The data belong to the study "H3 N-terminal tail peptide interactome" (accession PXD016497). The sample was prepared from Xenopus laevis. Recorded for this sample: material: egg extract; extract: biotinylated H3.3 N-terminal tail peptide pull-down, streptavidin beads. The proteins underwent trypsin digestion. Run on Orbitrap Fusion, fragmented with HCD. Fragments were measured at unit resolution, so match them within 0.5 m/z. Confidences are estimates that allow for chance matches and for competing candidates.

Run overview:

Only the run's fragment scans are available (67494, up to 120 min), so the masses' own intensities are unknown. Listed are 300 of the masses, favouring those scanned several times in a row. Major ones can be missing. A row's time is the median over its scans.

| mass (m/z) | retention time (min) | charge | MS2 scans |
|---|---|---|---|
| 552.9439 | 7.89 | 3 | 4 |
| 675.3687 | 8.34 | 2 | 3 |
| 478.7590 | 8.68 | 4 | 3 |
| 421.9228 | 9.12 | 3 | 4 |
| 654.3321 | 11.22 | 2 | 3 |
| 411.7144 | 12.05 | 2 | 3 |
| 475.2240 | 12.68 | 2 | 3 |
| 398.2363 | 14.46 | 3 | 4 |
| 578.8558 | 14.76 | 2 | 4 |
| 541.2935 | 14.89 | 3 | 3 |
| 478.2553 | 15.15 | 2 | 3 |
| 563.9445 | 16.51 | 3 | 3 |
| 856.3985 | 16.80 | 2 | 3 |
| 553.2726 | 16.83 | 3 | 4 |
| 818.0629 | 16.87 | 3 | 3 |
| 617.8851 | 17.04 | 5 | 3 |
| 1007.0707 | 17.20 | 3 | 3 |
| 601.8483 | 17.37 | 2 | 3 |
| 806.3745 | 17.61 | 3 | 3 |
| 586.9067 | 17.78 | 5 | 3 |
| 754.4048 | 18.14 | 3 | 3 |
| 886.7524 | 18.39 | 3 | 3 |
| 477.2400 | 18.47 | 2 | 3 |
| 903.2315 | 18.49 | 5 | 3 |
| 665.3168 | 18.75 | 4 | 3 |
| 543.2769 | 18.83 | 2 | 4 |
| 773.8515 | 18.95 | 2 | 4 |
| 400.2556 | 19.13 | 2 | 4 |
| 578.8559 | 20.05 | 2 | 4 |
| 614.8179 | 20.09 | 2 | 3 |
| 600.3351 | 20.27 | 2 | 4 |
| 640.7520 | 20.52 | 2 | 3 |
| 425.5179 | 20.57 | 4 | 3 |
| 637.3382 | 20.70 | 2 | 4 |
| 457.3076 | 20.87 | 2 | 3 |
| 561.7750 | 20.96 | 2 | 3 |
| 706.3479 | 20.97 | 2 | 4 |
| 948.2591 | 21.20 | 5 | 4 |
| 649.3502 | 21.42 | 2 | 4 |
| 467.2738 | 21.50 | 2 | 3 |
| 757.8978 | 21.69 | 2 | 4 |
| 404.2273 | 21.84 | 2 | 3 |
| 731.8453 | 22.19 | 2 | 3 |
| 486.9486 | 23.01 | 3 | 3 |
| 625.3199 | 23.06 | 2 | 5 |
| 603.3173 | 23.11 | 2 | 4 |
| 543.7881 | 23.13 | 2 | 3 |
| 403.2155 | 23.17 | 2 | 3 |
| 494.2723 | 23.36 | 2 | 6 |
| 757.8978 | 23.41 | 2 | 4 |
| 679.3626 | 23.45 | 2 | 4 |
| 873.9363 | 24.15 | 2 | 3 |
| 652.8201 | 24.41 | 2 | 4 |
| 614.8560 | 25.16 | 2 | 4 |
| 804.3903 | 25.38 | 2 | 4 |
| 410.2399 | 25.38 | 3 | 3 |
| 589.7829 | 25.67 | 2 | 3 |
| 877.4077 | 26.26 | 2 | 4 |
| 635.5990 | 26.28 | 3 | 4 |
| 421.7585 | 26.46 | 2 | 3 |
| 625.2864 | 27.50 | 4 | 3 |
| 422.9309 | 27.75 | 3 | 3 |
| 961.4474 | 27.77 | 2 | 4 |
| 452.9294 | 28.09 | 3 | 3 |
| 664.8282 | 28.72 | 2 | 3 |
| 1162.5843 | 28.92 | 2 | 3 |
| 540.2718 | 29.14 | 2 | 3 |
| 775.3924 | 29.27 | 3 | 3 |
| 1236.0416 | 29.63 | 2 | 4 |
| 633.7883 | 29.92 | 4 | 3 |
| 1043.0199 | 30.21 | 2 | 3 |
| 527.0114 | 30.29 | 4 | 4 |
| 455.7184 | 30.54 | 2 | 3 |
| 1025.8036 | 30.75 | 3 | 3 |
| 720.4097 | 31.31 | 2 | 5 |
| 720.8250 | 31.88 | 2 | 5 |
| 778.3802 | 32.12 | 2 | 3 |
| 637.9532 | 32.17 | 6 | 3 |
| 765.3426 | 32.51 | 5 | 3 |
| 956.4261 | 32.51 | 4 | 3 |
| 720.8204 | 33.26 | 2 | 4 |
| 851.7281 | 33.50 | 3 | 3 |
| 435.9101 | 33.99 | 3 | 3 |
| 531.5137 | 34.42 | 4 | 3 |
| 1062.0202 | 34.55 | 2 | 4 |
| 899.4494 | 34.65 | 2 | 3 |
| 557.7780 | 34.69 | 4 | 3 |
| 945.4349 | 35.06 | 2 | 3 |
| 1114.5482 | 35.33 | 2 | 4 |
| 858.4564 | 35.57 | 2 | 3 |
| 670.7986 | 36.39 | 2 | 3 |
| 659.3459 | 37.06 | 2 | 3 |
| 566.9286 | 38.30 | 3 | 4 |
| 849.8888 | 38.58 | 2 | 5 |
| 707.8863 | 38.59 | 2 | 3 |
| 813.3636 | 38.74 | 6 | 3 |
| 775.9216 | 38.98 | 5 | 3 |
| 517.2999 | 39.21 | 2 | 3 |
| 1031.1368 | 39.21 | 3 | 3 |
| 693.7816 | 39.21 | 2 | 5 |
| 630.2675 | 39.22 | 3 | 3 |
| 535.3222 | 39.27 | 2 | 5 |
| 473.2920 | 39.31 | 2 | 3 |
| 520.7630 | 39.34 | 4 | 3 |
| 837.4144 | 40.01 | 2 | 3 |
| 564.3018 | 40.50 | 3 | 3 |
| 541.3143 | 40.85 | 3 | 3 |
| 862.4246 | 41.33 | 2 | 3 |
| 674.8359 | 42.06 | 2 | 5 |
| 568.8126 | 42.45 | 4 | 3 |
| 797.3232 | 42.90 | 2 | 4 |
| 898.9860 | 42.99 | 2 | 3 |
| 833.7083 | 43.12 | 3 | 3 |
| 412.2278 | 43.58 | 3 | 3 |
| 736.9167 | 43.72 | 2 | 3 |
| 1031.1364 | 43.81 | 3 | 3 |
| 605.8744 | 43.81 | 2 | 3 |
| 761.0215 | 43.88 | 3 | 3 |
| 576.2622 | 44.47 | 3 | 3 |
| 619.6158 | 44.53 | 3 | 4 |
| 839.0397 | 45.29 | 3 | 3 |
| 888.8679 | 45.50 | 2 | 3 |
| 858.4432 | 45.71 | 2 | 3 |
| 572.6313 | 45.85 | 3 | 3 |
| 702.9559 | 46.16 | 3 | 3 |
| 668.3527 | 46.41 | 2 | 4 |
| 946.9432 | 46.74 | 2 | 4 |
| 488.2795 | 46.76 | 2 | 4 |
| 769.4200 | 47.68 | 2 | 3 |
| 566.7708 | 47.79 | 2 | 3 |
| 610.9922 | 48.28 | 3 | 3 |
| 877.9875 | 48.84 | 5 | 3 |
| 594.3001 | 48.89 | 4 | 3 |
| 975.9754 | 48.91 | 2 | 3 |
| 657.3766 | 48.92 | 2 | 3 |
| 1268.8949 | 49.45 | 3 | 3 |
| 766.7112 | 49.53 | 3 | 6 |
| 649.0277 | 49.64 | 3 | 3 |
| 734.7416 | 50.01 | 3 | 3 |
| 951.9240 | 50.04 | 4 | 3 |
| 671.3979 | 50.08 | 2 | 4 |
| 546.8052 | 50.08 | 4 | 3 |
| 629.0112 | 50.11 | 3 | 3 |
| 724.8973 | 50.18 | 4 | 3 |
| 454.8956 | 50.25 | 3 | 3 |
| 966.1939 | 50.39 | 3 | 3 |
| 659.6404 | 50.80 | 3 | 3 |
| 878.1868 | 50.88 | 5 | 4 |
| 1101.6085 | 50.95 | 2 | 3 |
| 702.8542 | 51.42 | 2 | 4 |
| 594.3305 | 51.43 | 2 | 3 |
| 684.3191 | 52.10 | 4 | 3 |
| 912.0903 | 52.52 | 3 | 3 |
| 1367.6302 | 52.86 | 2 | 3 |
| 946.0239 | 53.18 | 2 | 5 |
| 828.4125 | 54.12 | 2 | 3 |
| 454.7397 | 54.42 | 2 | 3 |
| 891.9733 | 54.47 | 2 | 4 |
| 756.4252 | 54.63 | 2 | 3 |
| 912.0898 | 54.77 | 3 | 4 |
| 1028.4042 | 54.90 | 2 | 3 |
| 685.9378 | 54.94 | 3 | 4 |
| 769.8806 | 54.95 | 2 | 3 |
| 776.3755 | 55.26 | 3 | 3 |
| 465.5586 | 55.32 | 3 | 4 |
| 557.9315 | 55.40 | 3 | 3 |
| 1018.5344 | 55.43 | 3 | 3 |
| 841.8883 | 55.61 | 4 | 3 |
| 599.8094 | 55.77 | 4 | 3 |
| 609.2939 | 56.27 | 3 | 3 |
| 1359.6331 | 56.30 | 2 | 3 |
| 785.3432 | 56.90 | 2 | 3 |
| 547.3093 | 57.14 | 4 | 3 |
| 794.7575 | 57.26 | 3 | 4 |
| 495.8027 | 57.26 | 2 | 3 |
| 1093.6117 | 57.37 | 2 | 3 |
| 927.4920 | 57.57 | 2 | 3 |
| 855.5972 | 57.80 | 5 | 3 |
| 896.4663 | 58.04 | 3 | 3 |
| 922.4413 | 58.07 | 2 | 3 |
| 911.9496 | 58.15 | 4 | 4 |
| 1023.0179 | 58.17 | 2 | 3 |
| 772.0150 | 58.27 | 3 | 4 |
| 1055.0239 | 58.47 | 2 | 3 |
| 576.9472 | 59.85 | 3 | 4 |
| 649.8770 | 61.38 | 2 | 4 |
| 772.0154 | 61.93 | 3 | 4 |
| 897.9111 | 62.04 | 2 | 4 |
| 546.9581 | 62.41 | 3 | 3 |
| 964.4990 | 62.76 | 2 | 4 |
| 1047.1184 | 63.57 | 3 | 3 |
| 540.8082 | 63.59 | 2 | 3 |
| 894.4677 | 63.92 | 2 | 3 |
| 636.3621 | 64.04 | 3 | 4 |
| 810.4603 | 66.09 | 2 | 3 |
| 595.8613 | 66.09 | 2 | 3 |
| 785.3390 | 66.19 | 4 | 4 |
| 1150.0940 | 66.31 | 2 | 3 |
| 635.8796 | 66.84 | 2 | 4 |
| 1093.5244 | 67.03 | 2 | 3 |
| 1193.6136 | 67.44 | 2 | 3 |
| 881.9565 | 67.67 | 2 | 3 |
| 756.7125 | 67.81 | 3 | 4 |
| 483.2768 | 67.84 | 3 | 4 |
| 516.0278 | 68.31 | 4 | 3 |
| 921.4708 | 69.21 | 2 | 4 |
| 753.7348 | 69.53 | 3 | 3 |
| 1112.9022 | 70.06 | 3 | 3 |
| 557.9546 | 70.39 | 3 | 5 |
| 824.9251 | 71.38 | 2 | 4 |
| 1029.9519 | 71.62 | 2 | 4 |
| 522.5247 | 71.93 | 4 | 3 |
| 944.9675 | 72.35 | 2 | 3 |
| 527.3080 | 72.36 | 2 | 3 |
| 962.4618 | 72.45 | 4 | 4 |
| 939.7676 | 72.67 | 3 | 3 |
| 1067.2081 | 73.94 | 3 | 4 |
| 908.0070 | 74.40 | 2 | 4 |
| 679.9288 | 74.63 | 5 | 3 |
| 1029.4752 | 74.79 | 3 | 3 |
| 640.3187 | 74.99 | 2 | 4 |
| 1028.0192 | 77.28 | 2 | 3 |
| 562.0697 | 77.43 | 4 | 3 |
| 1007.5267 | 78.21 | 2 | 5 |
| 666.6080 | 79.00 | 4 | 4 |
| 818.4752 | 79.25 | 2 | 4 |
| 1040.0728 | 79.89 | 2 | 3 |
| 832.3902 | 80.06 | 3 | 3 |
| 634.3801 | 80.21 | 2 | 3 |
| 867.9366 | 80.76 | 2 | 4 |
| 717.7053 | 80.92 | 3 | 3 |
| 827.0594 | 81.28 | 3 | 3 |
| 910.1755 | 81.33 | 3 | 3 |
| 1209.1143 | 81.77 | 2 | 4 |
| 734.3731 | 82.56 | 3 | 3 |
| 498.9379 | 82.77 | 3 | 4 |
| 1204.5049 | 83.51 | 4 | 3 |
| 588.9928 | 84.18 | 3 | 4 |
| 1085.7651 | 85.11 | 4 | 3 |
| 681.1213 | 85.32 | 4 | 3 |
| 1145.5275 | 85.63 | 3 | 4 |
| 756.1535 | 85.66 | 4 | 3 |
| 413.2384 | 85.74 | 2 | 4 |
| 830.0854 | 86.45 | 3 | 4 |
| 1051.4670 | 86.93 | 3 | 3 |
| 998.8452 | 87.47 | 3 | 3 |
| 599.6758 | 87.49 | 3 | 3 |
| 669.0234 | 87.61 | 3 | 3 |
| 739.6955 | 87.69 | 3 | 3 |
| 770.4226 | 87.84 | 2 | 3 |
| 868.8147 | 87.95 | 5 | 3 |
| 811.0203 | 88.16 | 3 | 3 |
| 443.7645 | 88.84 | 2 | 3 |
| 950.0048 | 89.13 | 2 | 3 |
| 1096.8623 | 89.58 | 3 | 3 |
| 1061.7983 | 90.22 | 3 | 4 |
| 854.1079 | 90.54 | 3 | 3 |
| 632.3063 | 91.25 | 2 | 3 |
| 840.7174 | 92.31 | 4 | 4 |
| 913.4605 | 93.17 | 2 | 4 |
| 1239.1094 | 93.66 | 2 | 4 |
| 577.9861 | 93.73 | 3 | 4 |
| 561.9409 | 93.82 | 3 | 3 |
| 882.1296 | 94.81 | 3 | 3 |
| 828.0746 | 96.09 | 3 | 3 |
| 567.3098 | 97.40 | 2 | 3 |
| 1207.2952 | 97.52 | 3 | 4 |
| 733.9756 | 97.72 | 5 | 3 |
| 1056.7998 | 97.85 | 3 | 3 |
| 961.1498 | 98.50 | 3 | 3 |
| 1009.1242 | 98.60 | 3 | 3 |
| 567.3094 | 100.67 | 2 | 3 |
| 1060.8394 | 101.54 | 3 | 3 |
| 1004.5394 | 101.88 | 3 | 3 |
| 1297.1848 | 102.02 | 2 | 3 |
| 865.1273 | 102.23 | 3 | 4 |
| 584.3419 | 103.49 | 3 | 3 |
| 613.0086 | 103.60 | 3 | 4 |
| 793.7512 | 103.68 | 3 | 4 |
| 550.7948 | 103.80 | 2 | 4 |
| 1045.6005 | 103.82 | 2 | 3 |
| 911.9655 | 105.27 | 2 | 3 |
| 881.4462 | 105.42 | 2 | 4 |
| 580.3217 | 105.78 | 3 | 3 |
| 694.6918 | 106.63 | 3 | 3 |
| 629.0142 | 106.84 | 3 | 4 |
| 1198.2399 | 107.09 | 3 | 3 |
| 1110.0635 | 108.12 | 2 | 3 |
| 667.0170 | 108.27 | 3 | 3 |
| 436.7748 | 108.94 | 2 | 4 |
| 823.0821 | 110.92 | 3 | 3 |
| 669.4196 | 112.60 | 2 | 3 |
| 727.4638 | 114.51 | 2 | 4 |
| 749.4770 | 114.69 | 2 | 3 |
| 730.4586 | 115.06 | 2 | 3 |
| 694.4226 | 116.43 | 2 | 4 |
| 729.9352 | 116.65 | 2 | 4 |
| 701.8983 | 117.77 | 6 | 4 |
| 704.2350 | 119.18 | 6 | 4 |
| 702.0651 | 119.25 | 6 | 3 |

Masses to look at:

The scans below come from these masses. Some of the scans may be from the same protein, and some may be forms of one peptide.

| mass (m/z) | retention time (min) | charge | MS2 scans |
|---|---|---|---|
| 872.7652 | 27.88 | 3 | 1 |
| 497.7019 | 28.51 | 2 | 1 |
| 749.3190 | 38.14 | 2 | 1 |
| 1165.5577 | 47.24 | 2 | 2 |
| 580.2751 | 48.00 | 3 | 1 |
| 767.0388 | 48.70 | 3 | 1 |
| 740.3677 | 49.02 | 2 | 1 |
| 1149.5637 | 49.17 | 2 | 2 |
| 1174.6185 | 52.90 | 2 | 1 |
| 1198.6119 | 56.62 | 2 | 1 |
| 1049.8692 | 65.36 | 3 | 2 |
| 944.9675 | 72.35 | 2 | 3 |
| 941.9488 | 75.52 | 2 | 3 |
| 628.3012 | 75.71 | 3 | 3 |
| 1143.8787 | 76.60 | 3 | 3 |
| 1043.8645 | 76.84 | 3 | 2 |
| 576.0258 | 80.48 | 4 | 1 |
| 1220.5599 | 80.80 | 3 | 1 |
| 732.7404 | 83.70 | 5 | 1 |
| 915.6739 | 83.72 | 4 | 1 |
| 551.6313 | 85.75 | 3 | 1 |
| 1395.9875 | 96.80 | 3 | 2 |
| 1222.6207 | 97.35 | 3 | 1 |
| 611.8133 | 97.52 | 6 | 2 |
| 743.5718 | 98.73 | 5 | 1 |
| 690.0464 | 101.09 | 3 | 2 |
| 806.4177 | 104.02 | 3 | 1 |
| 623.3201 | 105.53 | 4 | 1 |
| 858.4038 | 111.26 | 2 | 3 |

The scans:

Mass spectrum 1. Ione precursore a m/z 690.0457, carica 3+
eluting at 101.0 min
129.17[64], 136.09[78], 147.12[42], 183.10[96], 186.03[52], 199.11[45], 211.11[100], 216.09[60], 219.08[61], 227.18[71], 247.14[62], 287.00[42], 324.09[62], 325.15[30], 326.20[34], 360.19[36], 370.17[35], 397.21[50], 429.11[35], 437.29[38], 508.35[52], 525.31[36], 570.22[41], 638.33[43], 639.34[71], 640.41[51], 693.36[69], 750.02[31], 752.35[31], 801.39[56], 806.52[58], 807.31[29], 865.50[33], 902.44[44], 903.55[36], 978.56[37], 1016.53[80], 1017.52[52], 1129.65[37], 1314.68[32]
Candidate sequences:
* MDPLLIAGQINTYIQHIK [99%]
Peak identities: y1 = 147.12; y3 = 397.21; y3 2+ = 199.11; y4 = 525.31; y5 = 638.33; y6 = 801.39; y7 = 902.44; y8 = 1016.53; y9 = 1129.65; y11 = 1314.68; y12 2+ = 693.36; y13 2+ = 750.02; y14 2+ = 806.52; b2 = 247.14; b5 = 570.22; a2 = 219.08; imm. Y = 136.09; y8 iso1 = 1017.52

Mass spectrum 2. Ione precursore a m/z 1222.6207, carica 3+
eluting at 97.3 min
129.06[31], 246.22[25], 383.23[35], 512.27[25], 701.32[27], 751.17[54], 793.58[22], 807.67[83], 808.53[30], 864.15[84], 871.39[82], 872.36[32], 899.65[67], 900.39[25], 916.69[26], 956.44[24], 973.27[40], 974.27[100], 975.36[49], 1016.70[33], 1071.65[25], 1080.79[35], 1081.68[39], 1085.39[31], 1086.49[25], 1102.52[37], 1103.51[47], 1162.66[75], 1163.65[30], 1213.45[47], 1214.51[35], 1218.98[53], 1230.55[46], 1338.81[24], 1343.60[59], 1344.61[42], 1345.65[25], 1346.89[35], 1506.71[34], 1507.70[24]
Candidate sequences:
* FKDLGEEHFKGLVLIAFSQYLQQCPFDEHVK [99%]
Peak identities: y2 = 246.22; y3 = 383.23; y4 = 512.27; y7 = 871.39; y8 = 974.27; y9 = 1102.52; y10 = 1230.55; y11 = 1343.60; y12 = 1506.71; y20 3+ = 793.58; b8 = 956.44; b9 = 1103.51; b12 2+ = 701.32; b13 2+ = 751.17; b14 2+ = 807.67; b15 2+ = 864.15; b16 2+ = 899.65; b17 2+ = 973.27; b18 2+ = 1016.70; b19 2+ = 1080.79; b21 2+ = 1218.98; b23 2+ = 1346.89; y1-H2O = 129.06; b19-H2O 2+ = 1071.65; y7 iso1 = 872.36; y8 iso1 = 975.36; y11 iso1 = 1344.61; y12 iso1 = 1507.70

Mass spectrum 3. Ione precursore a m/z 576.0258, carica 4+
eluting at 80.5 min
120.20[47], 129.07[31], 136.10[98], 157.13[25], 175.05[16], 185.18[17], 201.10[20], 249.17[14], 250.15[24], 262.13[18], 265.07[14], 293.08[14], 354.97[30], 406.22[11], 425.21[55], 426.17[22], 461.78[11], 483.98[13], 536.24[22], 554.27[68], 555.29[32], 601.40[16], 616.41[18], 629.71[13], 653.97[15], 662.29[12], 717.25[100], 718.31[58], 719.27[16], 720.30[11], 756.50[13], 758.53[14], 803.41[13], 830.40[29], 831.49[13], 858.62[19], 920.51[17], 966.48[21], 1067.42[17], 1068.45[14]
Candidate sequences:
* NYQEAKDAFLGSFLYEYSR [99%]
Peak identities: y1 = 175.05; y2 = 262.13; y3 = 425.21; y4 = 554.27; y5 = 717.25; y6 = 830.40; b3 = 406.22; b8 = 920.51; b9 = 1067.42; y1-H2O = 157.13; y4-H2O = 536.24; b12-H2O 2+ = 653.97; a2 = 250.15; imm. F = 120.20; imm. Y = 136.10; y3 iso1 = 426.17; y4 iso1 = 555.29; y5 iso1 = 718.31; y6 iso1 = 831.49; b9 iso1 = 1068.45

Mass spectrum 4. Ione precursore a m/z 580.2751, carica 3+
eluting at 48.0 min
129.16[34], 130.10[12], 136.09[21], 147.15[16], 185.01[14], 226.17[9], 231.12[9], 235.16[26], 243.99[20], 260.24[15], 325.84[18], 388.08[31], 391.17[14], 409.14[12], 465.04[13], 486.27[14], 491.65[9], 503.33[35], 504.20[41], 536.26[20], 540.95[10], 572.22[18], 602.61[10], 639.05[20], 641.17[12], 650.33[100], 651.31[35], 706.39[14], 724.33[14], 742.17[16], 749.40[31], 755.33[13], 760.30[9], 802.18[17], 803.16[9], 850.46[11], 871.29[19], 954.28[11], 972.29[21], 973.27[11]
Candidate sequences:
* DDPHACYSTVFDKLK [99%]
Peak identities: y1 = 147.15; y2 = 260.24; y3 = 388.08; y4 = 503.33; y5 = 650.33; y5 2+ = 325.84; y6 = 749.40; y7 = 850.46; y10 2+ = 602.61; y12 2+ = 706.39; y13 2+ = 755.33; b2 = 231.12; b4 = 465.04; b6 = 639.05; b7 = 802.18; y1-H2O = 129.16; y4-NH3 = 486.27; b8-H2O = 871.29; b9-H2O = 972.29; b5 or b10-H2O 2+ = 536.26; imm. Y = 136.09; y5 iso1 = 651.31; b7 iso1 = 803.16; b9-H2O iso1 = 973.27

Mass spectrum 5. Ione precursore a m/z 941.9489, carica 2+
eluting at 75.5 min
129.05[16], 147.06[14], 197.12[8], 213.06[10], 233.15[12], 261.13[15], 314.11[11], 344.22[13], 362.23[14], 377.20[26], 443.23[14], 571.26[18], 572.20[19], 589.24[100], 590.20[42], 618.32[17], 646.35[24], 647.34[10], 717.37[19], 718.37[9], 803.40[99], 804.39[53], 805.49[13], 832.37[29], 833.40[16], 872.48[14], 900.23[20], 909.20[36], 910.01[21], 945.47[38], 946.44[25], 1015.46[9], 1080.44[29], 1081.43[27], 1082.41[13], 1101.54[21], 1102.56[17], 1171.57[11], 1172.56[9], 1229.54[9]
Candidate sequences:
* LFTFHADIC[Dioxidation]TLPDTEK [90%]
Peak identities: y1 = 147.06; y3 = 377.20; y5 = 589.24; y7 = 803.40; b2 = 261.13; b3 = 362.23; b5 = 646.35; b6 = 717.37; b7 = 832.37; b8 = 945.47; b9 = 1080.44; y1-H2O = 129.05; y5-H2O = 571.26; y5-NH3 = 572.20; b3-H2O = 344.22; a2 = 233.15; a5 = 618.32; y5 iso1 = 590.20; b5 iso1 = 647.34; b6 iso1 = 718.37; y7 iso1 = 804.39; b7 iso1 = 833.40; b8 iso1 = 946.44

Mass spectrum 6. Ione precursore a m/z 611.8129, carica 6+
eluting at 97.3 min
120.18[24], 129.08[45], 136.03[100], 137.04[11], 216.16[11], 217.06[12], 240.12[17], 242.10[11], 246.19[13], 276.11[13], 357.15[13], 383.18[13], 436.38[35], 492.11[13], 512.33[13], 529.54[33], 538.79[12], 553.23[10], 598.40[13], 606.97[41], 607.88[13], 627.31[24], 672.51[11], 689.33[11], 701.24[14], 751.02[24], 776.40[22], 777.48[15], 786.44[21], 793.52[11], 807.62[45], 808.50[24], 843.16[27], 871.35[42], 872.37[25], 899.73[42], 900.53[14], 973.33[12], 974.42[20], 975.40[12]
The same neutral mass as scan 2, in a different charge state and at about the same time. The peaks in common include scan 2's b16 2+, b17 2+, y2, y3, y4, y7, y8 and y20 3+.
Candidate sequences:
* FKDLGEEHFKGLVLIAFSQYLQQCPFDEHVK [90%]
Peak identities: y2 = 246.19; y3 = 383.18; y4 = 512.33; y5 = 627.31; y7 = 871.35; y7 2+ = 436.38; y8 = 974.42; y20 3+ = 793.52; b2 = 276.11; b12 2+ = 701.24; b13 2+ = 751.02; b14 2+ = 807.62; b16 2+ = 899.73; b17 2+ = 973.33; y1-H2O = 129.08; imm. Y = 136.03; y7 iso1 = 872.37; y8 iso1 = 975.40

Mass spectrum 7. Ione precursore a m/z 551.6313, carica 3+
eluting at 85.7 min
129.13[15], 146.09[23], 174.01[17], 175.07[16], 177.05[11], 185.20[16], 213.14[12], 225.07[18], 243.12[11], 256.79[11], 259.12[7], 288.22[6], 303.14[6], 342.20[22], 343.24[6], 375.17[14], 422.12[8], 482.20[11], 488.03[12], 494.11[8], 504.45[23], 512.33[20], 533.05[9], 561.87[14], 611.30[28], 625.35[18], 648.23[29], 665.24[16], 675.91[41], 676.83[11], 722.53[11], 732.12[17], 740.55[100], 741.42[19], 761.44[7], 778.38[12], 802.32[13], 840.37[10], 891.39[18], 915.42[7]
Candidate sequences:
* [Acetyl]-MEEVDRILIHSLR [99%]
Peak identities: y1 = 175.07; y2 = 288.22; y3 = 375.17; y4 = 512.33; y4 2+ = 256.79; y5 = 625.35; y8 2+ = 504.45; y9 2+ = 561.87; y10 2+ = 611.30; y11 2+ = 675.91; y12 2+ = 740.55; b1 = 174.01; b2 = 303.14; b6 = 802.32; b7 = 915.42; a1 = 146.09

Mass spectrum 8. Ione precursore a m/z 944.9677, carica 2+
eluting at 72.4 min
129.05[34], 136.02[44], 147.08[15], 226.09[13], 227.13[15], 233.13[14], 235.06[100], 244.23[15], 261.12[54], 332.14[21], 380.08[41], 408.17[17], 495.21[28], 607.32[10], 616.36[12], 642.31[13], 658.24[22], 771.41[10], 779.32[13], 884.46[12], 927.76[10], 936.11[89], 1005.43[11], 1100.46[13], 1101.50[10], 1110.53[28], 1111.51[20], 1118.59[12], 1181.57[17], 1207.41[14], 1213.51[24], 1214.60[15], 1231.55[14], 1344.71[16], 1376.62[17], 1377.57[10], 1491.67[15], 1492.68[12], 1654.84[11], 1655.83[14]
Candidate sequences:
* HPYFYAPELLYYANK [99%]
Peak identities: y1 = 147.08; y2 = 261.12; y3 = 332.14; y4 = 495.21; y5 = 658.24; y6 = 771.41; y7 = 884.46; y9 = 1110.53; y10 = 1181.57; y11 = 1344.71; y12 = 1491.67; y13 = 1654.84; b2 = 235.06; b6 = 779.32; b8 = 1005.43; b9 = 1118.59; b10 = 1231.55; b10 2+ = 616.36; y1-H2O = 129.05; b3-H2O = 380.08; b9-H2O = 1100.46; b10-H2O = 1213.51; b11-H2O = 1376.62; prec-H2O 2+ = 936.11; imm. Y = 136.02; b9-H2O iso1 = 1101.50; y9 iso1 = 1111.51; b10-H2O iso1 = 1214.60; b11-H2O iso1 = 1377.57; y12 iso1 = 1492.68

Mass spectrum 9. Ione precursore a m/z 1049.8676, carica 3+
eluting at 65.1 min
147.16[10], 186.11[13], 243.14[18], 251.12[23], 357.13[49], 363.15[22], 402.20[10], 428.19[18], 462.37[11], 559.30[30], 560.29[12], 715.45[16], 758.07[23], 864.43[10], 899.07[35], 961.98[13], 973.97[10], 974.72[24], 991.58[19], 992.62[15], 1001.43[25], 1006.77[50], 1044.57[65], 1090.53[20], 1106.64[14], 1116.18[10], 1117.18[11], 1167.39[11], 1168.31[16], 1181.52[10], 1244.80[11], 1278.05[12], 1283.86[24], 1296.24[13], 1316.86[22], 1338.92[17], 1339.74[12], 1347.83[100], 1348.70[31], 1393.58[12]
Candidate sequences:
* M[Oxidation]PCTEDYLSLILNRLCVLHEKTPVSEK [90%]
Peak identities: y1 = 147.16; y3 = 363.15; y4 = 462.37; y5 = 559.30; y19 2+ = 1090.53; b19 2+ = 1116.18; b21 2+ = 1244.80; b24 2+ = 1393.58; y5 iso1 = 560.29

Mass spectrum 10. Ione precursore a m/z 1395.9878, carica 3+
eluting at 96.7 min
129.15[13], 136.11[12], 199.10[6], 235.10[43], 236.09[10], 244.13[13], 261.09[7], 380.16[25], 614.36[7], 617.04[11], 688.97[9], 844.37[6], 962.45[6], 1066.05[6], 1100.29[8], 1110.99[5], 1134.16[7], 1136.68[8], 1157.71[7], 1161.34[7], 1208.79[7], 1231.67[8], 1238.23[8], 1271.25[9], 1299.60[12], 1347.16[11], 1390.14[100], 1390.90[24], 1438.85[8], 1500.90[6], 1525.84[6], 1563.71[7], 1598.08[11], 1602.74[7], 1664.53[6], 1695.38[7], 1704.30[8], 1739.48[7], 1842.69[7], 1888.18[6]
Candidate sequences:
* HPYFYAPELLYYANKYNGVFQECCQAEDKGACLLPK [60%]
Peak identities: y2 = 244.13; y30 2+ = 1704.30; y30 3+ = 1136.68; b2 = 235.10; b10 = 1231.67; y1-H2O = 129.15; y27-H2O 2+ = 1525.84; y30-H2O 2+ = 1695.38; b3-H2O = 380.16; prec-H2O 3+ = 1390.14; imm. Y = 136.11

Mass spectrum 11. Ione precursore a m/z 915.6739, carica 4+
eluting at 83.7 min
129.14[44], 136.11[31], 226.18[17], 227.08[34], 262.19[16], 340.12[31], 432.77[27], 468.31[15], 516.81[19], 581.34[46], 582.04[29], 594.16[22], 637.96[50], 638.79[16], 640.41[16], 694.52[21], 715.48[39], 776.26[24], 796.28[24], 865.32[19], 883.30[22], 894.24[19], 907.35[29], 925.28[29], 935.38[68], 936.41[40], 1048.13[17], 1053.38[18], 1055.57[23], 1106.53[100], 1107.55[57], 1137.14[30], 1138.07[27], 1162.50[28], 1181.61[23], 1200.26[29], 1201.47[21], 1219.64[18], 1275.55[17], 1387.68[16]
Candidate sequences:
* RHPYFYAPELLYYANKYNGVFQECCQAEDK [90%]
Peak identities: y2 = 262.19; y7 = 796.28; y8 = 925.28; y9 = 1053.38; y10 = 1200.26; y18 2+ = 1055.57; y19 2+ = 1137.14; b6 2+ = 432.77; b7 = 935.38; b7 2+ = 468.31; b8 2+ = 516.81; b9 2+ = 581.34; b10 2+ = 637.96; b11 = 1387.68; b11 2+ = 694.52; b12 2+ = 776.26; a1 or y1-H2O = 129.14; y8-H2O or a7 = 907.35; imm. Y = 136.11; b7 iso1 = 936.41

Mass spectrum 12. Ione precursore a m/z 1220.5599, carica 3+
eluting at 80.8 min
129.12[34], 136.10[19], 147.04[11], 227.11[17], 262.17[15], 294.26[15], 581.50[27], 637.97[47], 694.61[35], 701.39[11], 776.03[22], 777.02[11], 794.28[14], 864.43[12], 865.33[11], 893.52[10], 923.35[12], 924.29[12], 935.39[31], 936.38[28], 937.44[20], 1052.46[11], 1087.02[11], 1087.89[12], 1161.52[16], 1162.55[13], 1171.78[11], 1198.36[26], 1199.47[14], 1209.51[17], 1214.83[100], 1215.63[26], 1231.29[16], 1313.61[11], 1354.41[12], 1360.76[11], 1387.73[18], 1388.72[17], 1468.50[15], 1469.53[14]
The same neutral mass as scan 11, at another charge, but 3 min earlier. Shared peaks include that scan's b7, b9 2+, b10 2+, b11, b11 2+, b12 2+ and y2.
Candidate sequences:
* RHPYFYAPELLYYANKYNGVFQECCQAEDK [90%]
Peak identities: y1 = 147.04; y2 = 262.17; b2 = 294.26; b5 = 701.39; b6 = 864.43; b7 = 935.39; b9 = 1161.52; b9 2+ = 581.50; b10 2+ = 637.97; b11 = 1387.73; b11 2+ = 694.61; b12 2+ = 776.03; a1 or y1-H2O = 129.12; b17-NH3 2+ or b17-H2O 2+ = 1087.02; prec-H2O 3+ = 1214.83; imm. Y = 136.10; b9 iso1 = 1162.55; b11 iso1 = 1388.72

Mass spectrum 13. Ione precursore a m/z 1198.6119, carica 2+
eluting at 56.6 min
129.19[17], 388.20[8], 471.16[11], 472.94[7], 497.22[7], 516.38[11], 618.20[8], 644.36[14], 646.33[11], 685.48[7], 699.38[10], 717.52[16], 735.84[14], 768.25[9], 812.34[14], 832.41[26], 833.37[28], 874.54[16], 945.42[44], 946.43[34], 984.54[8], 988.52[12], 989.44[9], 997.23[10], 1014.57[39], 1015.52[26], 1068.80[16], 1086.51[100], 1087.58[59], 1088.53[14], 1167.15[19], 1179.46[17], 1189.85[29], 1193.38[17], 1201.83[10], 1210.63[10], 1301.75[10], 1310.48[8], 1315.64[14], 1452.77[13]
Compared with scan 5, the neutral mass is about 513.33 Da heavier. Shared peaks include scan 5's b5, b7 and b8.
Candidate sequences:
* LFTFHADIC[Trioxidation]TLPDTEKQIKK [85%]
Peak identities: y3 = 388.20; y4 = 516.38; y5 = 644.36; y7 = 874.54; y9 = 1086.51; y18 2+ = 1068.80; b5 = 646.33; b7 = 832.41; b8 = 945.42; b11 = 1310.48; b14 2+ = 812.34; y1-H2O = 129.19; b6-H2O = 699.38; b10-H2O = 1179.46; a5 = 618.20; b6 or y12-H2O 2+ = 717.52; prec-H2O 2+ = 1189.85; b8 iso1 = 946.43; y9 iso1 = 1087.58

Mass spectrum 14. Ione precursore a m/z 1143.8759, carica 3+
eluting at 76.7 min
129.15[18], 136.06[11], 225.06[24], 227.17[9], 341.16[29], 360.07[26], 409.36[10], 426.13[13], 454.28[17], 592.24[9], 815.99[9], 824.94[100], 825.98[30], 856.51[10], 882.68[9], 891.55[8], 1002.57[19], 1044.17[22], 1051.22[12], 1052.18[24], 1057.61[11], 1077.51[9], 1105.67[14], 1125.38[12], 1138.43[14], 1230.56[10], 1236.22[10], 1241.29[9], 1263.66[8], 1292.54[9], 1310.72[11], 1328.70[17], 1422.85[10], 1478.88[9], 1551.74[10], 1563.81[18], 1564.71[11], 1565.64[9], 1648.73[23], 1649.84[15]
Candidate sequences:
* SHC[Dioxidation]IAEVEKDAIPENLPPLTADFAEDKDVCK [40%]
Peak identities: y5 = 592.24; y8 2+ = 454.28; y14 = 1551.74; y15 = 1648.73; y15 2+ = 824.94; b2 = 225.06; b3 = 360.07; b12 = 1328.70; b16 2+ = 891.55; y1-H2O = 129.15; y15-H2O 2+ = 815.99; b12-H2O = 1310.72; b16-H2O 2+ = 882.68; y15 iso1 = 1649.84

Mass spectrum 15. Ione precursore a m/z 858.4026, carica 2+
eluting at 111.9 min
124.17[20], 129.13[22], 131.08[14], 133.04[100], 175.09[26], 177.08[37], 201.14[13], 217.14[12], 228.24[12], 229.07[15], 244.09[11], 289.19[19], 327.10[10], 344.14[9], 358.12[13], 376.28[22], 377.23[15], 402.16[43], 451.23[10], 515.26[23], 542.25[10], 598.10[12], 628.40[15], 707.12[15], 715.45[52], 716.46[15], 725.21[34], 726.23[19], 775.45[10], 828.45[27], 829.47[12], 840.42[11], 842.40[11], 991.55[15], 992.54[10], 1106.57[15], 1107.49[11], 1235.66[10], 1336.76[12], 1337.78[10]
Candidate sequences:
* M[Oxidation]PC[Dioxidation]TEDYLSLILNR [90%]
Peak identities: y1 = 175.09; y2 = 289.19; y3 = 402.16; y4 = 515.26; y5 = 628.40; y6 = 715.45; y7 = 828.45; y8 = 991.55; y9 = 1106.57; y10 = 1235.66; y11 = 1336.76; b6 = 725.21; b6-H2O = 707.12; a2 = 217.14; y6 iso1 = 716.46; b6 iso1 = 726.23; y7 iso1 = 829.47; y8 iso1 = 992.54; y9 iso1 = 1107.49; y11 iso1 = 1337.78

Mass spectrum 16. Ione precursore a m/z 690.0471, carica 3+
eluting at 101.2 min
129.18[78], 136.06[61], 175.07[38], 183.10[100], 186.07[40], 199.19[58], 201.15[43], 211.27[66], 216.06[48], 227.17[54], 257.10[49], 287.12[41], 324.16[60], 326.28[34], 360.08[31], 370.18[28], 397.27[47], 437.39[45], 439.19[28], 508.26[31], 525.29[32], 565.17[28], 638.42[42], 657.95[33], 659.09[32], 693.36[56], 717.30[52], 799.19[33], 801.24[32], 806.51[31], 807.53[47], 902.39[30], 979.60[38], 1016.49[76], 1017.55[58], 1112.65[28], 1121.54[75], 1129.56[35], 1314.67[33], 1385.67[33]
The same precursor as scan 1 and at about the same time. Shared peaks include that scan's y5, y6, y7, y8, y9, y11, y12 2+ and y14 2+.
Candidate sequences:
* MDPLLIAGQINTYIQHIK [99%]
Peak identities: y3 = 397.27; y3 2+ = 199.19; y4 = 525.29; y5 = 638.42; y6 = 801.24; y7 = 902.39; y8 = 1016.49; y9 = 1129.56; y9 2+ = 565.17; y11 = 1314.67; y11 2+ = 657.95; y12 = 1385.67; y12 2+ = 693.36; y14 2+ = 806.51; y9-NH3 = 1112.65; b4-H2O or y11 3+ = 439.19; imm. Y = 136.06; y8 iso1 = 1017.55

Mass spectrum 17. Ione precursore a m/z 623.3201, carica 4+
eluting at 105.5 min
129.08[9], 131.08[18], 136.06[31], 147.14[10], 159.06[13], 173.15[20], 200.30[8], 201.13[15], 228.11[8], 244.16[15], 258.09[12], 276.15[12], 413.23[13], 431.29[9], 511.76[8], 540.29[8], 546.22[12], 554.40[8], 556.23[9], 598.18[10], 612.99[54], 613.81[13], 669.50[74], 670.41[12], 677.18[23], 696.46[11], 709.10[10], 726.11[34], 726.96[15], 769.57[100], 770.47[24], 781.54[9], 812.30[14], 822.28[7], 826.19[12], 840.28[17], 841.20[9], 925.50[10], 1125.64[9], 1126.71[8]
Candidate sequences:
* MPCTEDYLSLILNRLCVLHEK [99%]
Peak identities: y1 = 147.14; y2 = 276.15; y3 = 413.23; y9 2+ = 556.23; y10 2+ = 612.99; y11 2+ = 669.50; y12 2+ = 726.11; y13 2+ = 769.57; y14 2+ = 826.19; b6 = 677.18; b7 = 840.28; y1-H2O = 129.08; y2-H2O = 258.09; b7-H2O = 822.28; a2 = 201.13; a7 = 812.30; imm. Y = 136.06; b7 iso1 = 841.20

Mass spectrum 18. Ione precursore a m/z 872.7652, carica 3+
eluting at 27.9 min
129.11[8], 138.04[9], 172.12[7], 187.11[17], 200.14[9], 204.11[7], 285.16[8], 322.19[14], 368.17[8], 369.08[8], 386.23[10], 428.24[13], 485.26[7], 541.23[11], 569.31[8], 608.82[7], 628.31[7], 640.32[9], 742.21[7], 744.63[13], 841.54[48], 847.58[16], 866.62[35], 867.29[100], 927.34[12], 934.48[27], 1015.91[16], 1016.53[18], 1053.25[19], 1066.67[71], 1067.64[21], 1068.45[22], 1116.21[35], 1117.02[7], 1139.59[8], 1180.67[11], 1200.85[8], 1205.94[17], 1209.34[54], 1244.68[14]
Candidate sequences:
* QAGEVTYADAHKERPNEGVIEFR [90%]
Peak identities: y2 = 322.19; y10 2+ = 608.82; y14 2+ = 841.54; y16 2+ = 934.48; y17 2+ = 1015.91; y18 2+ = 1066.67; y19 2+ = 1116.21; y19 3+ = 744.63; y20 2+ = 1180.67; y21 2+ = 1209.34; y22 2+ = 1244.68; b2 = 200.14; b3 2+ = 129.11; b4 = 386.23; b5 = 485.26; b4-H2O = 368.17; b4-NH3 = 369.08; b6-NH3 = 569.31; a2 = 172.12; prec-H2O 3+ = 866.62

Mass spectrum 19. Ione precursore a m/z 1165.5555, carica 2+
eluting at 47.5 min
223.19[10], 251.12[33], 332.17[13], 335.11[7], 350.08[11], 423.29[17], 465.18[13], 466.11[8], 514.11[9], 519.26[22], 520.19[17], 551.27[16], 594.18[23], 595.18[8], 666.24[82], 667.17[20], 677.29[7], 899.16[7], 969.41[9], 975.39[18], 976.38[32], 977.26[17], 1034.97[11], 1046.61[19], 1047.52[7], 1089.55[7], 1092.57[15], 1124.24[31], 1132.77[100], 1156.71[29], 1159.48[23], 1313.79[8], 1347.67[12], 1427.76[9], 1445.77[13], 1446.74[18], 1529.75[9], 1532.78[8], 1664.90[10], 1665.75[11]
Candidate sequences:
* HLVDEPQNLIKQNC[Dioxidation]DQFEK [85%]
Peak identities: y3 = 423.29; y4 = 551.27; y5 = 666.24; b2 = 251.12; b3 = 350.08; b4 = 465.18; b5 = 594.18; b9 = 1046.61; b10 = 1159.48; b13 = 1529.75; b14 = 1664.90; b18 2+ = 1092.57; b3-H2O = 332.17; a2 = 223.19; prec-H2O 2+ = 1156.71; b5 iso1 = 595.18; y5 iso1 = 667.17; b9 iso1 = 1047.52; b14 iso1 = 1665.75

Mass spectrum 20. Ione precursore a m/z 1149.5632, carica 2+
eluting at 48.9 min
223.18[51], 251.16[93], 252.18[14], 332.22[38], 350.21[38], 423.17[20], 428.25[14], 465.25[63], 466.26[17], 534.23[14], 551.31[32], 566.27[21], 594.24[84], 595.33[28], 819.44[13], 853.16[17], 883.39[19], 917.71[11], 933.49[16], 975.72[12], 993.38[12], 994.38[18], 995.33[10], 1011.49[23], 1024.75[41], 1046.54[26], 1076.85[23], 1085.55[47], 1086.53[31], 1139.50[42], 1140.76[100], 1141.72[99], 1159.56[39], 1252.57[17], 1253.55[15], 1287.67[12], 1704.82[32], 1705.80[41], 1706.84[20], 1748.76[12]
Compared with scan 19, the neutral mass is about 31.98 Da lighter. Shared peaks include that scan's b2, b3, b4, b5, b9, b10, y3 and y4. Shifted by that mass, divided by the ion's charge: that scan's b18 2+ to 1076.85.
Candidate sequences:
* HLVDEPQNLIKQNCDQFEK [99%]
Peak identities: y3 = 423.17; y4 = 551.31; y7 = 883.39; y8 = 1011.49; y9 = 1139.50; y10 = 1252.57; y14 = 1704.82; y14 2+ = 853.16; y15 2+ = 917.71; y17 2+ = 1024.75; b2 = 251.16; b3 = 350.21; b4 = 465.25; b5 = 594.24; b7 = 819.44; b8 = 933.49; b9 = 1046.54; b10 = 1159.56; b11 = 1287.67; b18 2+ = 1076.85; y4-NH3 = 534.23; y8-H2O = 993.38; y8-NH3 = 994.38; b3-H2O = 332.22; a2 = 223.18; a5 = 566.27; prec-H2O 2+ = 1140.76; b4 iso1 = 466.26; b5 iso1 = 595.33; y8-NH3 iso1 = 995.33; y10 iso1 = 1253.55; y14 iso1 = 1705.80

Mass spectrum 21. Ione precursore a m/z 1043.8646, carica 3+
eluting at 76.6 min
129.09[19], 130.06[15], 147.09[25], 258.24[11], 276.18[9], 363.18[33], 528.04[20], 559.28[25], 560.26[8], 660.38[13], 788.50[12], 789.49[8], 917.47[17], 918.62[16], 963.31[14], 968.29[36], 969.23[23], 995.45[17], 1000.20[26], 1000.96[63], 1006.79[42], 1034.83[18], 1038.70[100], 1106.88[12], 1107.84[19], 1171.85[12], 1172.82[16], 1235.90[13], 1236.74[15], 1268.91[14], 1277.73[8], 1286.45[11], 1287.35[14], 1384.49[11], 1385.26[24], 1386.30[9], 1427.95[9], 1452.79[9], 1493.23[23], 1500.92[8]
Candidate sequences:
* M[Oxidation]PCT[Dehydrated]EDYLSLILNRLCVLHEKTPVSEK [10%]
* M[Oxidation]PCTEDYLS[Dehydrated]LILNRLCVLHEKTPVSEK [10%]
* M[Oxidation]PCTED[Dehydrated]YLSLILNRLCVLHEKTPVSEK [5%]
* M[Oxidation]PCTE[Dehydrated]DYLSLILNRLCVLHEKTPVSEK [5%]
Peak identities (first sequence): y1 = 147.09; y2 = 276.18; y3 = 363.18; y5 = 559.28; y6 = 660.38; y7 = 788.50; y8 = 917.47; y9 2+ = 528.04; b18 2+ = 1038.70; b19 2+ = 1106.88; b20 2+ = 1171.85; b21 2+ = 1235.90; b22 2+ = 1286.45; b24 2+ = 1384.49; b25 2+ = 1427.95; y1-H2O = 129.09

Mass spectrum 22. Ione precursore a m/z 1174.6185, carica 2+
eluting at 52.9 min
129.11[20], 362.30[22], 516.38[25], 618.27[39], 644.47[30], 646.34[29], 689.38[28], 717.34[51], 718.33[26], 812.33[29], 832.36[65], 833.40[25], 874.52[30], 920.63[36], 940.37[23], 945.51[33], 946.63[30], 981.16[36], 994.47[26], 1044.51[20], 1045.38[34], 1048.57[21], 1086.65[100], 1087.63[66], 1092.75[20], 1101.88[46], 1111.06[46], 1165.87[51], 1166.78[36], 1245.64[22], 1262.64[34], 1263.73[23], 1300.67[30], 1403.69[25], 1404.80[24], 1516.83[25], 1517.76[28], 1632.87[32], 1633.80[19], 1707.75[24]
Compared with scan 13, the neutral mass is about 47.99 Da lighter. Shared peaks include that scan's b5, b7, b8, y4, y5, y7 and y9. Moved by the same mass, divided by the ion's charge: scan 13's b11 to 1262.64, y18 2+ to 1044.51.
Candidate sequences:
* LFTFHADICTLPDTEKQIKK [99%]
Peak identities: y4 = 516.38; y5 = 644.47; y7 = 874.52; y9 = 1086.65; y11 = 1300.67; y12 = 1403.69; y13 = 1516.83; y16 2+ = 920.63; y17 2+ = 994.47; y18 2+ = 1044.51; b3 = 362.30; b5 = 646.34; b6 = 717.34; b7 = 832.36; b8 = 945.51; b9 = 1048.57; b11 = 1262.64; b17 2+ = 981.16; b19 2+ = 1101.88; y1-H2O = 129.11; b11-NH3 = 1245.64; b19-H2O 2+ = 1092.75; a5 = 618.27; a6 = 689.38; prec-H2O 2+ = 1165.87; b6 iso1 = 718.33; b7 iso1 = 833.40; y9 iso1 = 1087.63; b11 iso1 = 1263.73; y12 iso1 = 1404.80; y13 iso1 = 1517.76

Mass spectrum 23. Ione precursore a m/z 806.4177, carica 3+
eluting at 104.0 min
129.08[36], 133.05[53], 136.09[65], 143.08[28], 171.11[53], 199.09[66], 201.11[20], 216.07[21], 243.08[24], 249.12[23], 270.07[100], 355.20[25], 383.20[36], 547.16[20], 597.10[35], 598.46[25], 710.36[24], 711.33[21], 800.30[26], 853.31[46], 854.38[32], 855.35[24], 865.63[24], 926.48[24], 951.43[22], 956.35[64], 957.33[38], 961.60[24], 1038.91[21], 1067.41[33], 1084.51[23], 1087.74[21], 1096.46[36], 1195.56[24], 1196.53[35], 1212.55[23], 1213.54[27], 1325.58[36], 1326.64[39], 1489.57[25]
Candidate sequences:
* GLVLIAFSQYLQQCPFD[Dehydrated]EHVK [20%]
* GLVLIAFSQYLQQCPFDE[Dehydrated]HVK [15%]
Peak identities (first sequence): y7 = 853.31; y8 = 956.35; y9 = 1084.51; y10 = 1212.55; y11 = 1325.58; y16 2+ = 961.60; b2 = 171.11; b3 = 270.07; b10 2+ = 547.16; y1-H2O = 129.08; y9-NH3 = 1067.41; y10-NH3 = 1195.56; a2 = 143.08; a4 = 355.20; y3 or b4 = 383.20; imm. Y = 136.09; y7 iso1 = 854.38; y8 iso1 = 957.33

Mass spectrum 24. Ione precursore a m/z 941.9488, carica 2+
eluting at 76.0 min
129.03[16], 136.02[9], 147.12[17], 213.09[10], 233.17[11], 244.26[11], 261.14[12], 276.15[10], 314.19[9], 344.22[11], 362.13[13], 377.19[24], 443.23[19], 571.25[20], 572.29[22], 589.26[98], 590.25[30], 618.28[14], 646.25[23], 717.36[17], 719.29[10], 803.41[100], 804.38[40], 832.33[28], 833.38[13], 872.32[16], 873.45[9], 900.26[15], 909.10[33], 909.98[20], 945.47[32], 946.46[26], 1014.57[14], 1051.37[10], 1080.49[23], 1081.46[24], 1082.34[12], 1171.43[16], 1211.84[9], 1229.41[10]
The same precursor as scan 5. Recurring here: that scan's b6, b7, b8, b9, y1, y3, y5 and y7.
Candidate sequences:
* LFTFHADIC[Dioxidation]TLPDTEK [90%]
Peak identities: y1 = 147.12; y2 = 276.15; y3 = 377.19; y5 = 589.26; y7 = 803.41; y9 = 1051.37; b2 = 261.14; b3 = 362.13; b5 = 646.25; b6 = 717.36; b7 = 832.33; b8 = 945.47; b9 = 1080.49; y1-H2O = 129.03; y5-H2O = 571.25; y5-NH3 = 572.29; b3-H2O = 344.22; a2 = 233.17; a5 = 618.28; y5 iso1 = 590.25; y7 iso1 = 804.38; b7 iso1 = 833.38

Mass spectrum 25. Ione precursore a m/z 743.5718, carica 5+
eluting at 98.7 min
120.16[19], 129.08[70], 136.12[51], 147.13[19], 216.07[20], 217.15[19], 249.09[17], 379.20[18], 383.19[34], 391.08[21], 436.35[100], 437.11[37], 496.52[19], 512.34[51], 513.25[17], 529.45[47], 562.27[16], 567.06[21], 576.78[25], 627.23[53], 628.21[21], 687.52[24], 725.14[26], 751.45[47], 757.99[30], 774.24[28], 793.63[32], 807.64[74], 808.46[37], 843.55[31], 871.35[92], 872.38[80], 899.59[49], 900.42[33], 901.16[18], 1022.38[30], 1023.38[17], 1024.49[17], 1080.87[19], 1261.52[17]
Candidate sequences:
* FKDLGEEHFKGLVLIAFSQYLQQC[Trioxidation]PFDEHVK [40%]
Peak identities: y1 = 147.13; y3 = 383.19; y4 = 512.34; y5 = 627.23; y6 = 774.24; y7 = 871.35; y7 2+ = 436.35; y8 = 1022.38; b3 = 391.08; b14 2+ = 807.64; b16 2+ = 899.59; b19 2+ = 1080.87; y1-H2O = 129.08; y10-NH3 = 1261.52; imm. Y = 136.12; y4 iso1 = 513.25; y5 iso1 = 628.21; y8 iso1 = 1023.38

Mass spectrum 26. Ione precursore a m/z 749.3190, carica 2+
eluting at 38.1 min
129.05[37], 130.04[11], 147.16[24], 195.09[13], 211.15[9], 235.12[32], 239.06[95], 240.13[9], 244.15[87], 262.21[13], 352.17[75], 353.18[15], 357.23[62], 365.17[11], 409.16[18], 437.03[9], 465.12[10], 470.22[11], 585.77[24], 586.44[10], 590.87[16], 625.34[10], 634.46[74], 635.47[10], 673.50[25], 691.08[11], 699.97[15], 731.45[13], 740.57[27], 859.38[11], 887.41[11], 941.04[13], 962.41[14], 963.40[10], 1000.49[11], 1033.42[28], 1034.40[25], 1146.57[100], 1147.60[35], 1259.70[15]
Against scan 4, the neutral mass is about 241.18 Da lighter. The peaks in common include scan 4's b4 and y1. Shifted by that mass, divided by the ion's charge: scan 4's y4 to 262.21 (y2 here), y5 to 409.16 (y3 here), y12 2+ to 585.77 (y10 2+ here), y13 2+ to 634.46 (y11 2+ here).
Candidate sequences:
* DDPHACYSTVFDK [99%]
Peak identities: y1 = 147.16; y2 = 262.21; y3 = 409.16; y7 = 859.38; y8 = 962.41; y9 = 1033.42; y10 2+ = 585.77; y11 2+ = 634.46; b4 = 465.12; y1-H2O = 129.05; y2-H2O = 244.15; y11-H2O 2+ = 625.34; prec-H2O 2+ = 740.57; y8 iso1 = 963.40

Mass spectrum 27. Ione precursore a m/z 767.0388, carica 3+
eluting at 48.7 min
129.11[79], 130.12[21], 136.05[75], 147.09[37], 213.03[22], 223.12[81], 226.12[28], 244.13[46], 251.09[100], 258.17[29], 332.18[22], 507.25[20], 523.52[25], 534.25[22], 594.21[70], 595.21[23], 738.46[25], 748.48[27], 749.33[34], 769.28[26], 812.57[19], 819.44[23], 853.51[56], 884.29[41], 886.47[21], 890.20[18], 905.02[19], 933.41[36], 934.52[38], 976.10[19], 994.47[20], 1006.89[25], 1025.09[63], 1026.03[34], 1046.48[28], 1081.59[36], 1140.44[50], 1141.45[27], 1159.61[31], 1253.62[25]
Against scan 20, the neutral mass is about 0.98 Da heavier. Shared peaks include scan 20's b2, b5, b7, b8, b9, b10, y14 2+ and y17 2+.
Candidate sequences:
* HLVDEPQNLIKQN[Deamidated]CDQFEK [90%]
Peak identities: y1 = 147.09; y6 = 769.28; y7 = 884.29; y9 = 1140.44; y10 = 1253.62; y14 2+ = 853.51; y17 2+ = 1025.09; y18 2+ = 1081.59; b2 = 251.09; b5 = 594.21; b7 = 819.44; b8 = 933.41; b9 = 1046.48; b9 2+ = 523.52; b10 = 1159.61; y1-H2O = 129.11; y2-H2O = 258.17; y4-NH3 = 534.25; b3-H2O = 332.18; a2 = 223.12; b5 iso1 = 595.21; y9 iso1 = 1141.45

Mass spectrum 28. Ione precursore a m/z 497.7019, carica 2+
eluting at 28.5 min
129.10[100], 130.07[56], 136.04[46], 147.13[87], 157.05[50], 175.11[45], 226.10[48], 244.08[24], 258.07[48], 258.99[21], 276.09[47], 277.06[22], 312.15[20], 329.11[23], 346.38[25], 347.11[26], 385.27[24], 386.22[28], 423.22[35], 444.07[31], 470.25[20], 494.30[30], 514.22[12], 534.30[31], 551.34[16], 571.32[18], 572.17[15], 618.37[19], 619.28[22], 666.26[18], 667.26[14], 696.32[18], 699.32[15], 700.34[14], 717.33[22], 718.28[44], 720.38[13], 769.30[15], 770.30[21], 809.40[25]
Against scan 19, this peptide measures about 1335.71 Da lighter. The peaks in common include that scan's y3, y4 and y5. Moved by the same mass: scan 19's b14 to 329.11 (b3 here).
Candidate sequences:
* [Gln->pyro-Glu]-QNCDQFEK [99%]
Peak identities: y1 = 147.13; y2 = 276.09; y3 = 423.22; y4 = 551.34; y5 = 666.26; y6 = 769.30; y6 2+ = 385.27; b2 = 226.10; b3 = 329.11; b4 = 444.07; y1-H2O = 129.10; b3-NH3 = 312.15

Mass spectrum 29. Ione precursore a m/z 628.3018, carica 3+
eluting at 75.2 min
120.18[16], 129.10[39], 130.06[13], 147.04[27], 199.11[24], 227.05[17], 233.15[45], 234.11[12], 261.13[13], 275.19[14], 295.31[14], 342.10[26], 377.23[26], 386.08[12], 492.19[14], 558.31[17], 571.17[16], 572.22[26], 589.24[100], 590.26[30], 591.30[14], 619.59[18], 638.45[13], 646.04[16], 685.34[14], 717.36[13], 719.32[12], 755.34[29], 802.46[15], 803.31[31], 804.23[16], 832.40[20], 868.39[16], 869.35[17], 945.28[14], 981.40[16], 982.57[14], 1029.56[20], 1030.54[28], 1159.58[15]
The same neutral mass as scan 5, at another charge and at about the same time. The peaks in common include that scan's b2, b6, b7, y1, y3, y5 and y7.
Candidate sequences:
* LFTFHADIC[Dioxidation]TLPDTEK [90%]
Peak identities: y1 = 147.04; y3 = 377.23; y4 = 492.19; y5 = 589.24; y5 2+ = 295.31; y7 = 803.31; y11 2+ = 619.59; b2 = 261.13; b6 = 717.36; b7 = 832.40; b15 2+ = 869.35; y1-H2O = 129.10; y5-H2O = 571.17; y5-NH3 = 572.22; y6-NH3 = 685.34; a2 = 233.15; imm. F = 120.18; y5 iso1 = 590.26

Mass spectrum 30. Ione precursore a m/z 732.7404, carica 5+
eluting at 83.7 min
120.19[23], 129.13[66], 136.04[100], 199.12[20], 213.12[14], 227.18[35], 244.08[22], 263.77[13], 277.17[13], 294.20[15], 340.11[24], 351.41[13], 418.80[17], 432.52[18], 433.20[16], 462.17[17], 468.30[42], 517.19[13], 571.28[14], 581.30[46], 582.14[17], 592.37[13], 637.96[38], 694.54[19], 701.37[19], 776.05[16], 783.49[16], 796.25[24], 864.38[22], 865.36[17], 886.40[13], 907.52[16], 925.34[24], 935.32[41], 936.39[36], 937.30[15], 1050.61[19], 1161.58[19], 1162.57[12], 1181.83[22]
The same neutral mass as scan 11, in a different charge state and at about the same time. Recurring here: that scan's b7 2+, b8 2+, b9 2+, b10 2+, b11 2+, b12 2+, y7 and y8.
Candidate sequences:
* RHPYFYAPELLYYANKYNGVFQECCQAEDK [90%]
Peak identities: y4 = 462.17; y7 = 796.25; y8 = 925.34; b2 = 294.20; b5 = 701.37; b5 2+ = 351.41; b6 = 864.38; b6 2+ = 433.20; b7 = 935.32; b7 2+ = 468.30; b8 2+ = 517.19; b9 = 1161.58; b9 2+ = 581.30; b10 2+ = 637.96; b11 2+ = 694.54; b12 2+ = 776.05; y2-H2O = 244.08; a1 = 129.13; imm. F = 120.19; imm. Y = 136.04; b9 iso1 = 1162.57

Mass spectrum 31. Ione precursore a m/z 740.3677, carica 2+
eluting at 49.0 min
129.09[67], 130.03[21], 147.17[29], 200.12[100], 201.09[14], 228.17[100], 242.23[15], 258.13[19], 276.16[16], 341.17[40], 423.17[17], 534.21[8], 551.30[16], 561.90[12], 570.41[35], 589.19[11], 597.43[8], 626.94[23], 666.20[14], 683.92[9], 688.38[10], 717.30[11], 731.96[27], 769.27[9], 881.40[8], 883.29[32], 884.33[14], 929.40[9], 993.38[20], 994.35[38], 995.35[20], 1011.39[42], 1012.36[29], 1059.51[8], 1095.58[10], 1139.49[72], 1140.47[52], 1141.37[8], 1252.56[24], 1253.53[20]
Relative to scan 20, the neutral mass is about 818.39 Da lighter. Shared peaks include that scan's y3, y4, y7, y8, y9 and y10. Shifted by that mass: that scan's b9 to 228.17 (b2 here), b10 to 341.17 (b3 here).
Candidate sequences:
* NLIKQNCDQFEK [99%]
Peak identities: y1 = 147.17; y2 = 276.16; y3 = 423.17; y4 = 551.30; y5 = 666.20; y6 = 769.27; y7 = 883.29; y8 = 1011.39; y9 = 1139.49; y9 2+ = 570.41; y10 = 1252.56; y10 2+ = 626.94; b2 = 228.17; b3 = 341.17; b5 = 597.43; b8 = 929.40; y1-H2O = 129.09; y2-H2O = 258.13; y4-NH3 = 534.21; y8-H2O = 993.38; y8-NH3 = 994.35; a2 = 200.12; y7 iso1 = 884.33; y8-NH3 iso1 = 995.35; y8 iso1 = 1012.36; y9 iso1 = 1140.47; y10 iso1 = 1253.53

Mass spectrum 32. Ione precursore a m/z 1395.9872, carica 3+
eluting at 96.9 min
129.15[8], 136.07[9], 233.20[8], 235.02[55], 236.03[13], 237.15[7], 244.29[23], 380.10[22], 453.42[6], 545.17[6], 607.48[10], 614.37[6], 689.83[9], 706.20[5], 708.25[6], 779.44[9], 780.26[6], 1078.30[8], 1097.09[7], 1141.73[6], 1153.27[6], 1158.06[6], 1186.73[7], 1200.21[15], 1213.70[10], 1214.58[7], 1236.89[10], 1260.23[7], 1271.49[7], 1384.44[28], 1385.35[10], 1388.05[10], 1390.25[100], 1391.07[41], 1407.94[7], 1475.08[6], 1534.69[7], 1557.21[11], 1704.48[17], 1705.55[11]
Candidate sequences:
* HPYFYAPELLYYANKYNGVFQECCQAEDKGACLLPK [90%]
Peak identities: y2 = 244.29; y27 2+ = 1534.69; y30 2+ = 1704.48; b2 = 235.02; b4 = 545.17; b5 = 708.25; b6 = 779.44; b26 2+ = 1557.21; y1-H2O = 129.15; y4-NH3 = 453.42; b3-H2O = 380.10; b10-H2O 2+ = 607.48; b10-H2O or y22-H2O 2+ = 1213.70; y25-H2O 2+ or y25-NH3 2+ = 1388.05; prec-H2O 3+ = 1390.25; imm. Y = 136.07

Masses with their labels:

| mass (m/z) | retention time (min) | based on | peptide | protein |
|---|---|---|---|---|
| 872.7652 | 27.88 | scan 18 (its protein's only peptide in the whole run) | QAGEVTYADAHKERPNEGVIEFR | srsf6.L (rests on one peptide) |
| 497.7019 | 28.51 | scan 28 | [Gln->pyro-Glu]-QNCDQFEK | ALB of Bos taurus, a contaminant |
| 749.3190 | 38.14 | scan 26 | DDPHACYSTVFDK | ALB of Bos taurus, a contaminant |
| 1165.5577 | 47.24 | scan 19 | HLVDEPQNLIKQNC[Dioxidation]DQFEK | ALB of Bos taurus, a contaminant |
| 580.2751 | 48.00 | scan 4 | DDPHACYSTVFDKLK | ALB of Bos taurus, a contaminant |
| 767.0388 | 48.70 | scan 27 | HLVDEPQNLIKQN[Deamidated]CDQFEK | ALB of Bos taurus, a contaminant |
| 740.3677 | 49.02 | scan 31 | NLIKQNCDQFEK | ALB of Bos taurus, a contaminant |
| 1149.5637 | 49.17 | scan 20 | HLVDEPQNLIKQNCDQFEK | ALB of Bos taurus, a contaminant |
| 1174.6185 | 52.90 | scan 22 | LFTFHADICTLPDTEKQIKK | ALB of Bos taurus, a contaminant |
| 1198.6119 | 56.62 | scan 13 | LFTFHADIC[Trioxidation]TLPDTEKQIKK | ALB of Bos taurus, a contaminant |
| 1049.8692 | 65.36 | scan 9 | M[Oxidation]PCTEDYLSLILNRLCVLHEKTPVSEK | ALB of Bos taurus, a contaminant |
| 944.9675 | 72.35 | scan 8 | HPYFYAPELLYYANK | ALB of Bos taurus, a contaminant |
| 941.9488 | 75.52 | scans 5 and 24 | LFTFHADIC[Dioxidation]TLPDTEK | ALB of Bos taurus, a contaminant |
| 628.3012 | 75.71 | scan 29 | LFTFHADIC[Dioxidation]TLPDTEK | ALB of Bos taurus, a contaminant |
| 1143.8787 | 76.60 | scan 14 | SHC[Dioxidation]IAEVEKDAIPENLPPLTADFAEDKDVCK (only a guess) | ALB of Bos taurus, a contaminant, if the peptide is right |
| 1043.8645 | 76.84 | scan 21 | M[Oxidation]PCT[Dehydrated]EDYLSLILNRLCVLHEKTPVSEK (only a guess) | ALB of Bos taurus, a contaminant, if the peptide is right |
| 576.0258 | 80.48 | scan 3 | NYQEAKDAFLGSFLYEYSR | ALB of Bos taurus, a contaminant |
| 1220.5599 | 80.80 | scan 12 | RHPYFYAPELLYYANKYNGVFQECCQAEDK | ALB of Bos taurus, a contaminant |
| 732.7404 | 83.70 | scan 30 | RHPYFYAPELLYYANKYNGVFQECCQAEDK | ALB of Bos taurus, a contaminant |
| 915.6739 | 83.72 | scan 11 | RHPYFYAPELLYYANKYNGVFQECCQAEDK | ALB of Bos taurus, a contaminant |
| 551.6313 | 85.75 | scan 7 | [Acetyl]-MEEVDRILIHSLR | ccdc22 |
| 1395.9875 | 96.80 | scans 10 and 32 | HPYFYAPELLYYANKYNGVFQECCQAEDKGACLLPK | ALB of Bos taurus, a contaminant |
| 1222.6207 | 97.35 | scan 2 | FKDLGEEHFKGLVLIAFSQYLQQCPFDEHVK | ALB of Bos taurus, a contaminant |
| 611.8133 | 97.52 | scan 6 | FKDLGEEHFKGLVLIAFSQYLQQCPFDEHVK | ALB of Bos taurus, a contaminant |
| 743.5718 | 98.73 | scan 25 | FKDLGEEHFKGLVLIAFSQYLQQC[Trioxidation]PFDEHVK (only a guess) | ALB of Bos taurus, a contaminant, if the peptide is right |
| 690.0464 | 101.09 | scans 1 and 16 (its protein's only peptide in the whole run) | MDPLLIAGQINTYIQHIK | eif3h (rests on one peptide) |
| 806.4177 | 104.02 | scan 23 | GLVLIAFSQYLQQCPFD[Dehydrated]EHVK (only a guess) | ALB of Bos taurus, a contaminant, if the peptide is right |
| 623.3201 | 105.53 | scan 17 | MPCTEDYLSLILNRLCVLHEK | ALB of Bos taurus, a contaminant |
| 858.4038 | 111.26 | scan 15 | M[Oxidation]PC[Dioxidation]TEDYLSLILNR | ALB of Bos taurus, a contaminant |

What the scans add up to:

- Scans 2, 3, 4, 5, 6, 8, 9, 11, 12, 13, 15, 17, 19, 20, 22, 24, 26, 27, 28, 29, 30, 31 and 32: 15 peptides of Albumin (ALB, P02769, Bos taurus), a common contaminant. These scans cover residues 35-65, 168-204, 341-359, 387-420, 469-495 and 529-548 of its 607 residues. Scans 10, 14, 21, 23 and 25 may belong here too.